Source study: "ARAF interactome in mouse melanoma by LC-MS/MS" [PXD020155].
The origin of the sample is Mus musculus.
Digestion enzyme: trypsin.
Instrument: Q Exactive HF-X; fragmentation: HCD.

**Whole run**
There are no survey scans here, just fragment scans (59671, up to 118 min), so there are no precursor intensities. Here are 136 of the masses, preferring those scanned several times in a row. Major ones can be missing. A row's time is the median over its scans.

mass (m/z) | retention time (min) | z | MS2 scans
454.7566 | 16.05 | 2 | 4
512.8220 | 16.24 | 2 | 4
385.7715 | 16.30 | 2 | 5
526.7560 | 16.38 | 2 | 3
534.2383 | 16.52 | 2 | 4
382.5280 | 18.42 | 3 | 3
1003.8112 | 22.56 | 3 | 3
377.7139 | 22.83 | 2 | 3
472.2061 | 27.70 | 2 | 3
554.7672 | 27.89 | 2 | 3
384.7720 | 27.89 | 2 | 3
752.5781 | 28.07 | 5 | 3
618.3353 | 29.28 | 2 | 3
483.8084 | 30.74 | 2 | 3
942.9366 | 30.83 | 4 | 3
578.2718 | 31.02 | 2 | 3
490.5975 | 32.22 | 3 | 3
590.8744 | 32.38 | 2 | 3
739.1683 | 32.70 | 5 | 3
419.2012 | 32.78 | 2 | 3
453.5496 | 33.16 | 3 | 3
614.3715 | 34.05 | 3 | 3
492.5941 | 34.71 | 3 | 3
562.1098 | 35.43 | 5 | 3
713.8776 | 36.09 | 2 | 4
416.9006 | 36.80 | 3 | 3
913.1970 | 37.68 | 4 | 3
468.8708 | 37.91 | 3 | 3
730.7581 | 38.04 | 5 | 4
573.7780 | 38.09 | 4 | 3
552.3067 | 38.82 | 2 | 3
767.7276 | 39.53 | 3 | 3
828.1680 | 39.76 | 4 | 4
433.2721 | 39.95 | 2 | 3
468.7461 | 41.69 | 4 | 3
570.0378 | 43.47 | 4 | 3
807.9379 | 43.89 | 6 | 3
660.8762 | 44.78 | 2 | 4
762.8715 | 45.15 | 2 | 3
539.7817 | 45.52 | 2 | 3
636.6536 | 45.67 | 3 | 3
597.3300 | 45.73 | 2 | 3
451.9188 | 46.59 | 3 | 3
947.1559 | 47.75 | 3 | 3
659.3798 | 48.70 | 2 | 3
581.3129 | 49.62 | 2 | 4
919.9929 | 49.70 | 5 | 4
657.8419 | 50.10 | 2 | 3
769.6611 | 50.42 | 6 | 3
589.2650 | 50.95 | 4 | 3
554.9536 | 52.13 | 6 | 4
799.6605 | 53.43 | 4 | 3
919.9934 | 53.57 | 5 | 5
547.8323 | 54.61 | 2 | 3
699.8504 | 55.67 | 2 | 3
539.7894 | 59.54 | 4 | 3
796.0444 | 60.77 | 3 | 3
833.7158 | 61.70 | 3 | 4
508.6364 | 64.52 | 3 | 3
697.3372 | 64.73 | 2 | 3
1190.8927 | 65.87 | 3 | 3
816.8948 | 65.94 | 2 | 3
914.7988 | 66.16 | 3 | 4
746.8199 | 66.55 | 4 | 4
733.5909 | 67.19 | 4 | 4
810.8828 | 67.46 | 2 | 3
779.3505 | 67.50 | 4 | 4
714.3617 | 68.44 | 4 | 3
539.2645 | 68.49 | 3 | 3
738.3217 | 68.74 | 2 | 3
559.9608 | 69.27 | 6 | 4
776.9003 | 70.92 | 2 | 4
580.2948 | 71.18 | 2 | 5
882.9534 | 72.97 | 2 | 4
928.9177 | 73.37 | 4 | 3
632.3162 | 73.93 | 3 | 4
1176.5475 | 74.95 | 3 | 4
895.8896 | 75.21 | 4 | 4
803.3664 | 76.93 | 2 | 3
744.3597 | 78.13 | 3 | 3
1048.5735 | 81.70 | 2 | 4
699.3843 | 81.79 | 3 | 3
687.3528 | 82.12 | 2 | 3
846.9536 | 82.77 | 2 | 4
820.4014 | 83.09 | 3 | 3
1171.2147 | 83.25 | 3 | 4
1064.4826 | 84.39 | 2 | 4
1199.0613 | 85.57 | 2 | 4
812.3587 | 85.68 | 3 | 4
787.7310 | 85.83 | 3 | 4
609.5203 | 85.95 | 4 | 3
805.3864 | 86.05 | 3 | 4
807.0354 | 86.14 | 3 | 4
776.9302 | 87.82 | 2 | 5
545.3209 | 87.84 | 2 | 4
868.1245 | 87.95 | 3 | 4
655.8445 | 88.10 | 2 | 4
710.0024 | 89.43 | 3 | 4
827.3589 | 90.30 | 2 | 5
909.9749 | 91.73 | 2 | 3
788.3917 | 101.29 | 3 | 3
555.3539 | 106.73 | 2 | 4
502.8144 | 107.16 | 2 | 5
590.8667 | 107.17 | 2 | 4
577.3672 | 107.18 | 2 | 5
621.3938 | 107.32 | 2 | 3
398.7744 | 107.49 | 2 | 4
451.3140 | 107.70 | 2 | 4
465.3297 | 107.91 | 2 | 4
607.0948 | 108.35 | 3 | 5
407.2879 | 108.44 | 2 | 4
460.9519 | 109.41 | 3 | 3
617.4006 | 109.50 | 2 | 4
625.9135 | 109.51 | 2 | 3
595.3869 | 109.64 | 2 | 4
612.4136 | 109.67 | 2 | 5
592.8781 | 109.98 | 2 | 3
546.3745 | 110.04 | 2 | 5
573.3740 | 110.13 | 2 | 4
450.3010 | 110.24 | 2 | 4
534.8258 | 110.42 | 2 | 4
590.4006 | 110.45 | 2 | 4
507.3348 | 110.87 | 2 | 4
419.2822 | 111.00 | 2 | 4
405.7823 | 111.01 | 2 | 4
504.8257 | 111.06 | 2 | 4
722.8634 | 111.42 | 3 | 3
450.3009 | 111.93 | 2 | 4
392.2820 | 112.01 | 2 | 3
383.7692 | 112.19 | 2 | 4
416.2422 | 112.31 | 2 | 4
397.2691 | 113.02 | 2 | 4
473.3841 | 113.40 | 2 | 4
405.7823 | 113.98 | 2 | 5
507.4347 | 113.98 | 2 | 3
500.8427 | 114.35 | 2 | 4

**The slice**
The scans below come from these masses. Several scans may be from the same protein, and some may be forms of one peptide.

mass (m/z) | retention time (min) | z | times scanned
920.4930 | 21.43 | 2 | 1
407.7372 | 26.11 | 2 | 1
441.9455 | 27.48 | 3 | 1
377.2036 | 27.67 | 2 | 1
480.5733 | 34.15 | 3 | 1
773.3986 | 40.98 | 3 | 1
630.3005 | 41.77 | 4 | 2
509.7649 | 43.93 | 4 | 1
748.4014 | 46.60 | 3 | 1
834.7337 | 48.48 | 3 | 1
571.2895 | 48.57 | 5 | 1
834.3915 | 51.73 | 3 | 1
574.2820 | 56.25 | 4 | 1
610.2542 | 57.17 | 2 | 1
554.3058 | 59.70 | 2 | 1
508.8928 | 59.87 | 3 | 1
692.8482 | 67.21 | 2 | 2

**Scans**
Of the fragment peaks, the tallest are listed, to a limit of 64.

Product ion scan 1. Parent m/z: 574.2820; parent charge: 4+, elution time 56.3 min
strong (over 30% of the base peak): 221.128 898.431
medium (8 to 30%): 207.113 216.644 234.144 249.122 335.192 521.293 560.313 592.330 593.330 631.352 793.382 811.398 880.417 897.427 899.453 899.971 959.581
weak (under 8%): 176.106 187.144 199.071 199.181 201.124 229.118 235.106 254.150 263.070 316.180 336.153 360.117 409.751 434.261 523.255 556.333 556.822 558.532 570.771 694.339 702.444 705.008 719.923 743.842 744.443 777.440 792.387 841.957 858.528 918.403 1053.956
Ions assigned: 560.313 -> y4 | 631.352 -> y5 | 316.180 -> y5++ | 744.443 -> y6 | 719.923 -> y13++ | 777.440 -> y14++ | 841.957 -> y15++ | 263.070 -> b2 | 199.071 -> b2-CH4SO
ID: M[+15.9949]DSFDEDLARPSGLLAQERK
Probability correct: 0.90

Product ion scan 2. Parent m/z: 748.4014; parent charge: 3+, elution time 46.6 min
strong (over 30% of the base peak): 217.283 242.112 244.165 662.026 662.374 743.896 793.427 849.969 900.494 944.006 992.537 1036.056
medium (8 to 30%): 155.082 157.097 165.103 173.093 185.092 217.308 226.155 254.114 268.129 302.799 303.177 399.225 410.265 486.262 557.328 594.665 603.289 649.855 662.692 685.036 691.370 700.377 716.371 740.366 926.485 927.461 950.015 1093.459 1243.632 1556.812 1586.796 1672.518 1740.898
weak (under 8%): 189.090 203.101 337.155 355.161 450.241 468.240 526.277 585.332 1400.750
Ions assigned: 244.165 -> y2 | 649.855 -> y13++ | 700.377 -> y14++ | 743.896 -> y15++ | 793.427 -> y16++ | 849.969 -> y17++ | 900.494 -> y18++ | 944.006 -> y19++ | 992.537 -> y20++ | 662.026 -> y20+++ | 1036.056 -> y21++ | 173.093 -> b2 | 226.155 -> y2-H2O | 399.225 -> y8-NH3++ | 691.370 -> y14-H2O++ | 155.082 -> b2-H2O | 242.112 -> b3-H2O | 157.097 -> SP-CO internal | 185.092 -> SP internal | 203.101 -> TT internal
ID: ATSPSTLVSTGPSSRSPATTLPK
Probability correct: 0.90

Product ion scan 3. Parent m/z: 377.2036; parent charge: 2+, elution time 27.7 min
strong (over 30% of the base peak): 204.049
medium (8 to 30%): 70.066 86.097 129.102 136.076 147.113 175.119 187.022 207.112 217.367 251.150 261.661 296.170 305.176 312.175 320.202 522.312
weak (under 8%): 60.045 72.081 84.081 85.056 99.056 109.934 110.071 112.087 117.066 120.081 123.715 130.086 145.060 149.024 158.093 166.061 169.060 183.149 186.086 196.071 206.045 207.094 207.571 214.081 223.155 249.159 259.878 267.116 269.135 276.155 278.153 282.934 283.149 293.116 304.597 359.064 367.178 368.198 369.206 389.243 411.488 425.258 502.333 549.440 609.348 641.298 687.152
Ions assigned: 175.119 -> y1 | 312.175 -> y2 | 425.258 -> y3 | 522.312 -> y4 | 261.661 -> y4++ | 609.348 -> y5 | 305.176 -> y5++ | 145.060 -> b2 | 158.093 -> y1-NH3 | 296.170 -> y5-H2O++ | 214.081 -> b3-H2O | 60.045 -> a1 | 117.066 -> a2 | 368.198 -> precursor-H2O++ | 70.066 -> imm. P | 86.097 -> imm. L/I | 110.071 -> imm. H | 112.087 -> imm. R-NH3
ID: SGSPLHR
Probability correct: 0.20
Next best: SGPSLHR, 0.05

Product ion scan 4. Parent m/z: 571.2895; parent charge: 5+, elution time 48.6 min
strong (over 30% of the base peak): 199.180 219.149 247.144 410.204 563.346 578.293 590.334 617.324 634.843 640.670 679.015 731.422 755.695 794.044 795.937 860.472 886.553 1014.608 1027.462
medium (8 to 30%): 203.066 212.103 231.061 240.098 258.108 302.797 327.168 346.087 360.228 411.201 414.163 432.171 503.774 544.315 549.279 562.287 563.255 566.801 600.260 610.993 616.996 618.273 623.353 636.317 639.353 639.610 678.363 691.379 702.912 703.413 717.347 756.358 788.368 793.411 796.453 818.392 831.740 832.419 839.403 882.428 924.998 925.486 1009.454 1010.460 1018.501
Ions assigned: 590.334 -> y13++ | 702.912 -> y15++ | 731.422 -> y16++ | 795.937 -> y17++ | 860.472 -> y18++ | 924.998 -> y19++ | 616.996 -> y19+++ | 640.670 -> y20+++ | 679.015 -> y21+++ | 717.347 -> y22+++ | 755.695 -> y23+++ | 794.044 -> y24+++ | 831.740 -> y25+++ | 247.144 -> b2 | 360.228 -> b3 | 818.392 -> b7 | 219.149 -> a2 | 212.103 -> PGG internal | 346.087 -> DDD internal | 703.413 -> y15++ M+1
ID: FVLLDDDDAEEEGPKPGLGGRRPGGAGK
Probability correct: 0.90

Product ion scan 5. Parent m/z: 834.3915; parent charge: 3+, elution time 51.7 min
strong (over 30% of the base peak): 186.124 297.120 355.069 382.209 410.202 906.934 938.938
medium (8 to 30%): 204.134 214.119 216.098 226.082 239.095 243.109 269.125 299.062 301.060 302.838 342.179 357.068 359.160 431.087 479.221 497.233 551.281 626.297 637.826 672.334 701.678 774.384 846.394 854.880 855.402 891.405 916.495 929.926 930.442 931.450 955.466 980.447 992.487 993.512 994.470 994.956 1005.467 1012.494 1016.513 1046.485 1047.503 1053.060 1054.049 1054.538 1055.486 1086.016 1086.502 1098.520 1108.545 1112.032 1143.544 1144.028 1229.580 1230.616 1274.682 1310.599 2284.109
Ions assigned: 204.134 -> y2 | 551.281 -> y5 | 1229.580 -> y11 | 854.880 -> y16++ | 938.938 -> y18++ | 1046.485 -> y20++ | 226.082 -> b2 | 297.120 -> b3 | 410.202 -> b4 | 497.233 -> b5 | 186.124 -> y2-H2O | 846.394 -> y16-NH3++ | 906.934 -> y18-CH4SO++ | 929.926 -> y18-H2O++ | 994.470 -> y19-NH3++ | 479.221 -> b5-H2O | 269.125 -> a3 | 382.209 -> a4 | 216.098 -> ASG internal
ID: [-17.0265]-QNAISQPASGSTFSHHSMVSM[+15.9949]LGK
Probability correct: 0.70
Next best: [-17.0265]-QNAISQPASGSTFSHHSM[+15.9949]VSMLGK, 0.20

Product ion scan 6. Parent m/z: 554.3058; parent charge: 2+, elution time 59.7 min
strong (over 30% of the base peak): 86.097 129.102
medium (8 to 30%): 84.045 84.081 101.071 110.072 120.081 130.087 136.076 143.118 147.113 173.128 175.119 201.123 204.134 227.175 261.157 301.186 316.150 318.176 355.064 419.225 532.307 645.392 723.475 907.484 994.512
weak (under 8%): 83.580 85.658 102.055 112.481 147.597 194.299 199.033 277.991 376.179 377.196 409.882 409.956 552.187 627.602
Ions assigned: 147.113 -> y1 | 204.134 -> y2 | 261.157 -> y3 | 318.176 -> y4 | 419.225 -> y5 | 532.307 -> y6 | 645.392 -> y7 | 907.484 -> y9 | 994.512 -> y10 | 201.123 -> b2 | 316.150 -> b3 | 129.102 -> y1-H2O | 130.087 -> y1-NH3 | 173.128 -> a2 | 227.175 -> LI internal | 84.081 -> imm. K-NH3 | 86.097 -> imm. L/I | 120.081 -> imm. F
ID: LSDFLITGGGK
Probability correct: 0.99

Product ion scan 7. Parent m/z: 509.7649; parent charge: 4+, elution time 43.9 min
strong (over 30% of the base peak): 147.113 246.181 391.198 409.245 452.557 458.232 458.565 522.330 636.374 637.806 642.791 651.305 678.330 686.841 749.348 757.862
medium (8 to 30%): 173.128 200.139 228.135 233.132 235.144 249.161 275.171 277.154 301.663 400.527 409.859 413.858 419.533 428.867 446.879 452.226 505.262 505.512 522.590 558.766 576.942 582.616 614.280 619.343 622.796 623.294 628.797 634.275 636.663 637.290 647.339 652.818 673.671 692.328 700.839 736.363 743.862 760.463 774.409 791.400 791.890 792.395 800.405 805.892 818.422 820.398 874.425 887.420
Ions assigned: nothing assigned
ID: not identified

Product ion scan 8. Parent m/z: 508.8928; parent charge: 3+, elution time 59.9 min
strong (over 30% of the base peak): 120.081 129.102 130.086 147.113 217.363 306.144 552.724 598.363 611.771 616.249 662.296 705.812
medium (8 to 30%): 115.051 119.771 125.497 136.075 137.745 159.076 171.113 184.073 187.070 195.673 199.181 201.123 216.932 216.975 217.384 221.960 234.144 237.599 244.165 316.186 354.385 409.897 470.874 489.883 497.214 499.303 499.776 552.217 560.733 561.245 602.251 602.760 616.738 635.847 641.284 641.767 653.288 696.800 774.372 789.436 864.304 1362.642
Ions assigned: 147.113 -> y1 | 561.245 -> y9++ | 611.771 -> y10++ | 662.296 -> y11++ | 705.812 -> y12++ | 470.874 -> y12+++ | 489.883 -> y13+++ | 115.051 -> b2 | 129.102 -> y1-H2O | 130.086 -> y1-NH3 | 602.760 -> y10-H2O++ | 653.288 -> y11-H2O++ | 696.800 -> y12-H2O++ | 184.073 -> b3-H2O | 120.081 -> imm. F
ID: GGSTTGSQFLEQFK plus a calcium ion in place of two protons (+37.947 Da), site not determined
Probability correct: 0.40

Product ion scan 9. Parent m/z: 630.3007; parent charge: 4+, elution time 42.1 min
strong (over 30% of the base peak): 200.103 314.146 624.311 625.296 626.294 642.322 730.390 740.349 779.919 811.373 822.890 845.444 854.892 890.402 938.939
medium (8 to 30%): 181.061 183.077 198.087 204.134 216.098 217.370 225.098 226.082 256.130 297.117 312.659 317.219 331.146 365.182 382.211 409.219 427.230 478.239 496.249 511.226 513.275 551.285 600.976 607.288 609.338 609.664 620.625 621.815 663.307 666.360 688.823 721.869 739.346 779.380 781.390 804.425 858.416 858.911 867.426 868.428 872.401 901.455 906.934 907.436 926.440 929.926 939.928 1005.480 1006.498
Ions assigned: 204.134 -> y2 | 317.219 -> y3 | 551.285 -> y5 | 781.390 -> y7 | 868.428 -> y8 | 1005.480 -> y9 | 688.823 -> y12++ | 739.346 -> y13++ | 811.373 -> y15++ | 854.892 -> y16++ | 890.402 -> y17++ | 938.939 -> y18++ | 626.294 -> y18+++ | 314.146 -> b3 | 427.230 -> b4 | 642.322 -> b6 | 804.425 -> y8-CH4SO | 779.380 -> y15-CH4SO++ | 822.890 -> y16-CH4SO++ | 858.416 -> y17-CH4SO++ | 906.934 -> y18-CH4SO++ | 929.926 -> y18-H2O++ | 225.098 -> b2-H2O | 226.082 -> b2-NH3 | 297.117 -> b3-NH3 | 409.219 -> b4-H2O | 496.249 -> b5-H2O | 624.311 -> b6-H2O | 625.296 -> b6-NH3 | 198.087 -> SQ-H2O internal | 216.098 -> SQ internal | 256.130 -> PAS internal | 858.911 -> y17-CH4SO++ M+1 | 907.436 -> y18-CH4SO++ M+1
ID: QNAISQPASGSTFSHHSMVSM[+15.9949]LGK
Probability correct: 0.95

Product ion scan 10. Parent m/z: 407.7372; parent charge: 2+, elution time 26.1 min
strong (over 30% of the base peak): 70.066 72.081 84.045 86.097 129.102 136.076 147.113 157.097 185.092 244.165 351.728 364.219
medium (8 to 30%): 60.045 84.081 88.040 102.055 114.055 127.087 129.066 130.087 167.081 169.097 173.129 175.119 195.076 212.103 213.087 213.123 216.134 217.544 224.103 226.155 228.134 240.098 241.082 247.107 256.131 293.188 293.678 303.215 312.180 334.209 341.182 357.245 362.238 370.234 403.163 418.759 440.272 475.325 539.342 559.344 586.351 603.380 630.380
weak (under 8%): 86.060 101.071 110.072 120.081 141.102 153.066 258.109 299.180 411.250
Ions assigned: 147.113 -> y1 | 244.165 -> y2 | 357.245 -> y3 | 559.344 -> y5 | 630.380 -> y6 | 364.219 -> y7++ | 185.092 -> b2 | 256.131 -> b3 | 129.102 -> y1-H2O | 130.087 -> y1-NH3 | 226.155 -> y2-H2O | 167.081 -> b2-H2O | 60.045 -> a1 | 157.097 -> a2 | 228.134 -> a3 | 70.066 -> imm. P | 84.081 -> imm. K-NH3 | 86.097 -> imm. L/I
ID: SPATTLPK
Probability correct: 0.99

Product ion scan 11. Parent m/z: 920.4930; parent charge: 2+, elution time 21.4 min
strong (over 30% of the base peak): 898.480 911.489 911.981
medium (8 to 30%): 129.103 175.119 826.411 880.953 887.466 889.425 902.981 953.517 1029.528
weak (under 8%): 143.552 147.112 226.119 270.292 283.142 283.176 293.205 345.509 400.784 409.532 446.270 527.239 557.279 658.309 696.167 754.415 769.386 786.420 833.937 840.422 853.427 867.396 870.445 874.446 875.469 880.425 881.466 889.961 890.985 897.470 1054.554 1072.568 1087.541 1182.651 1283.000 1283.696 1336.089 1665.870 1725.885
Ions assigned: 175.119 -> y1 | 446.270 -> y4 | 953.517 -> y10 | 1054.554 -> y11 | 1182.651 -> y12 | 1283.696 -> y13 | 557.279 -> b6 | 786.420 -> b8 | 887.466 -> b9 | 1665.870 -> b18 | 769.386 -> b8-NH3 | 870.445 -> b9-NH3 | 911.489 -> precursor-H2O++ | 911.981 -> precursor-NH3++ | 226.119 -> PGA internal
ID: ATGGNRTKTPGPGAQSALR
Probability correct: 0.90

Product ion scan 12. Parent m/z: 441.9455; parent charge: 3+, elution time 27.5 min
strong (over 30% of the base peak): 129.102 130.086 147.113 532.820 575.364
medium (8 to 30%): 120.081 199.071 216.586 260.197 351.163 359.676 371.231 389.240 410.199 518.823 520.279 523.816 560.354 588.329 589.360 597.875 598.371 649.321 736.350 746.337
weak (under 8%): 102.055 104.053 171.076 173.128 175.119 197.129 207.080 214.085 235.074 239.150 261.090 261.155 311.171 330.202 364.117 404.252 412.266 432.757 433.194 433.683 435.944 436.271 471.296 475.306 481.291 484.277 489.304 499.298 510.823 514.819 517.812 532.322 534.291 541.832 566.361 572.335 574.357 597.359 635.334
Ions assigned: 147.113 -> y1 | 260.197 -> y2 | 404.252 -> b7++ | 432.757 -> b8++ | 489.304 -> b9++ | 532.820 -> b10++ | 589.360 -> b11++ | 129.102 -> y1-H2O | 130.086 -> y1-NH3 | 330.202 -> y3-NH3 | 597.359 -> y11-NH3++ | 523.816 -> b10-H2O++ | 435.944 -> precursor-H2O+++ | 436.271 -> precursor-NH3+++ | 371.231 -> GISI internal
ID: IQRGPVRGISIK
Probability correct: 0.90

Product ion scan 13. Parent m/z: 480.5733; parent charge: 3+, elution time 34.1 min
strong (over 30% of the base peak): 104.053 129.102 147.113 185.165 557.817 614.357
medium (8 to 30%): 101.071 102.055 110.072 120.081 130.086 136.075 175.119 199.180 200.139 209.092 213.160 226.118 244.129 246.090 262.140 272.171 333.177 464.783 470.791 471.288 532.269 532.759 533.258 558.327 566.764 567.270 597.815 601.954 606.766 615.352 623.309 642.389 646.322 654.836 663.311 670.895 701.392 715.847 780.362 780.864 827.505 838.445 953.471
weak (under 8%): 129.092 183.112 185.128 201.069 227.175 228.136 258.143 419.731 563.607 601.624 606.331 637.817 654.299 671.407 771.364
Ions assigned: 175.119 -> y1 | 272.171 -> y2 | 614.357 -> y5 | 701.392 -> y6 | 838.445 -> y7 | 419.731 -> y7++ | 953.471 -> y8 | 597.815 -> y10++ | 654.836 -> y11++ | 246.090 -> b2 | 532.269 -> y9-H2O++ | 532.759 -> y9-NH3++ | 646.322 -> y11-NH3++ | 101.071 -> imm. Q | 104.053 -> imm. M | 110.072 -> imm. H
ID: MNLQDHSTLQPR
Probability correct: 0.99

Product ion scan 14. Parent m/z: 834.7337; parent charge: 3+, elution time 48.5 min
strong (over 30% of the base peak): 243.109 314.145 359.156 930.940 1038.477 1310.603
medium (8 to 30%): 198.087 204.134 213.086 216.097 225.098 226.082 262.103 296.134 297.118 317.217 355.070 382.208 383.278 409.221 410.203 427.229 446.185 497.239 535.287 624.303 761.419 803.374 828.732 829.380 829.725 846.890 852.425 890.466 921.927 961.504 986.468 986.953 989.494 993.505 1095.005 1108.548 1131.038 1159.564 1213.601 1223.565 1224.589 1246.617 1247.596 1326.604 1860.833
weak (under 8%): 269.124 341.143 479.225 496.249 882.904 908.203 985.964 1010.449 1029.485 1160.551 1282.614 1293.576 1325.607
Compared with scan 9, this peptide measures about 15.99 Da lighter. Shared peaks include that scan's b3, b4, y2 and y3. Moved by the same mass, divided by the ion's charge: scan 9's y5 to 535.287, y8 to 852.425, y9 to 989.494, y15++ to 803.374, y16++ to 846.890.
Ions assigned: 204.134 -> y2 | 317.217 -> y3 | 535.287 -> y5 | 852.425 -> y8 | 989.494 -> y9 | 1213.601 -> y11 | 803.374 -> y15++ | 846.890 -> y16++ | 930.940 -> y18++ | 1038.477 -> y20++ | 243.109 -> b2 | 314.145 -> b3 | 427.229 -> b4 | 1108.548 -> y10-H2O | 921.927 -> y18-H2O++ | 985.964 -> y19-H2O++ | 986.468 -> y19-NH3++ | 1029.485 -> y20-H2O++ | 225.098 -> b2-H2O | 226.082 -> b2-NH3 | 296.134 -> b3-H2O | 297.118 -> b3-NH3 | 409.221 -> b4-H2O | 410.203 -> b4-NH3 | 496.249 -> b5-H2O | 497.239 -> b5-NH3 | 624.303 -> b6-H2O | 828.732 -> precursor-H2O+++ | 198.087 -> SQ-H2O internal | 216.097 -> SQ internal
ID: QNAISQPASGSTFSHHSMVSMLGK
Probability correct: 0.99

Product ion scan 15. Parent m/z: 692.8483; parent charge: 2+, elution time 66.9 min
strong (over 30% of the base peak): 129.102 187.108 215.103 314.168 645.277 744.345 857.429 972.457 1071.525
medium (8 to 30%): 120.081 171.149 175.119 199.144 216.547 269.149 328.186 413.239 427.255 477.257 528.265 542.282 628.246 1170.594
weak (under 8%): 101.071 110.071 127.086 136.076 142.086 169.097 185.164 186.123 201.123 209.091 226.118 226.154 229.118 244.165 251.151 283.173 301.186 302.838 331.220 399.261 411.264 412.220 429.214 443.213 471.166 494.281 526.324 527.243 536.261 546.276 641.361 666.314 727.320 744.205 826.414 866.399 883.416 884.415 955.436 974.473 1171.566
Ions assigned: nothing assigned
ID: no reliable match

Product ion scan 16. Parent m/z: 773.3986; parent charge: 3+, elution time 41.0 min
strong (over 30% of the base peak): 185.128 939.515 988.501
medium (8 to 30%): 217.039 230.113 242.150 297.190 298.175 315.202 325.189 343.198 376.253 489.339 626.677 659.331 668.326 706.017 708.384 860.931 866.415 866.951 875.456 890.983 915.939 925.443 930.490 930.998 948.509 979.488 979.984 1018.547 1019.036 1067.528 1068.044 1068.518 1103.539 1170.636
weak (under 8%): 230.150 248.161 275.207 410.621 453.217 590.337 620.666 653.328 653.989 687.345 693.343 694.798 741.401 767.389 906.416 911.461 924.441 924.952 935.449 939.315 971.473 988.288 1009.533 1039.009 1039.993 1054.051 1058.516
Ions assigned: 275.207 -> y2 | 376.253 -> y3 | 489.339 -> y4 | 1170.636 -> y10 | 860.931 -> y15++ | 911.461 -> y16++ | 988.501 -> y18++ | 1039.009 -> y19++ | 1067.528 -> y20++ | 185.128 -> b2 | 242.150 -> b3 | 343.198 -> b4 | 890.983 -> y17-H3PO4++ | 939.515 -> y18-H3PO4++ | 979.488 -> y18-H2O++ | 979.984 -> y18-NH3++ | 1018.547 -> y20-H3PO4++ | 1058.516 -> y20-H2O++ | 1054.051 -> y21-H3PO4++ | 325.189 -> b4-H2O | 906.416 -> b18-H2O++ | 315.202 -> a4 | 767.389 -> precursor-H2O+++ | 230.113 -> AGT internal | 230.150 -> TK internal
ID: IAGTPGTGGRLS[+79.9663]PENNQVLTKK
Probability correct: 0.90

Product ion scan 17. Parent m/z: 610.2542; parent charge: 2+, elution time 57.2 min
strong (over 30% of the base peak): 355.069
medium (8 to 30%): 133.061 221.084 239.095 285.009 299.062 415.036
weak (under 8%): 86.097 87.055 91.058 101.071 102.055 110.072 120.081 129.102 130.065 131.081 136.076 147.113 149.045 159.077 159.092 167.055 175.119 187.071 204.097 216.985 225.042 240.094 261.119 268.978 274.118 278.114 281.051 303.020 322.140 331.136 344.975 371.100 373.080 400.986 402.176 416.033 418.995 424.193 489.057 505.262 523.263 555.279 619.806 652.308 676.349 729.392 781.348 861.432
Ions assigned: 133.061 -> y1 | 204.097 -> y2 | 261.119 -> y3 | 159.077 -> b2 | 322.140 -> b3 | 187.071 -> y2-NH3 | 131.081 -> a2 | 87.055 -> imm. N | 136.076 -> imm. Y | 159.092 -> imm. W
ID: SAYNSYSWGAN
Probability correct: 0.90
Looks chimeric with: HSQAVEELADQLEQTK, charge 3, m/z 609.30; its peaks: 147.113 -> y1 | 424.193 -> b4 | 505.262 -> y4 | 523.263 -> b5 | 652.308 -> b6 | 781.348 -> b7 | 861.432 -> y7

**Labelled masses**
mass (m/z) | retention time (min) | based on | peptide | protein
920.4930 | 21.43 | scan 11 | ATGGNRTKTPGPGAQSALR | Rps14
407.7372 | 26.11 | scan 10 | SPATTLPK | Map4
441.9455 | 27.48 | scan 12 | IQRGPVRGISIK | Rps17
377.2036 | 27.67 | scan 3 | SGSPLHR (only a guess) | -
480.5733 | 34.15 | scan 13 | MNLQDHSTLQPR | Phldb2
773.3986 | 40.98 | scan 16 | IAGTPGTGGRLS[+79.9663]PENNQVLTKK | Taf12
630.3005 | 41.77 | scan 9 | QNAISQPASGSTFSHHSMVSM[+15.9949]LGK | Ubap2l
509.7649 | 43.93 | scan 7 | no label | -
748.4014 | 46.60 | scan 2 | ATSPSTLVSTGPSSRSPATTLPK | Map4
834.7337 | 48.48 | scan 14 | QNAISQPASGSTFSHHSMVSMLGK | Ubap2l
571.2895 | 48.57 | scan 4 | FVLLDDDDAEEEGPKPGLGGRRPGGAGK | Tcf25
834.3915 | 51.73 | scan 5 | [-17.0265]-QNAISQPASGSTFSHHSMVSM[+15.9949]LGK (site uncertain) | Ubap2l
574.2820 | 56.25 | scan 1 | M[+15.9949]DSFDEDLARPSGLLAQERK | Thrap3
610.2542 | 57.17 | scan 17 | SAYNSYSWGAN | Ubap2l
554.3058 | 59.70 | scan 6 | LSDFLITGGGK | Sipa1l1
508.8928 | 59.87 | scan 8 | GGSTTGSQFLEQFK with a calcium ion in place of two protons (+37.947 Da) (unlocalised) (only a guess) | Ubap2l, if the peptide is right
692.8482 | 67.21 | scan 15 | no label | -

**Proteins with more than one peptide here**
- Scans 2 and 10: 2 peptides of Microtubule-associated protein 4 (Map4, P27546). These scans cover residues 783-805 of its 1125 residues.
- Scans 5, 9, 14 and 17: 2 peptides of Ubiquitin-associated protein 2-like (Ubap2l, Q80X50). These scans cover residues 341-364 and 1097-1107 of its 1107 residues. Scan 8 may belong here too.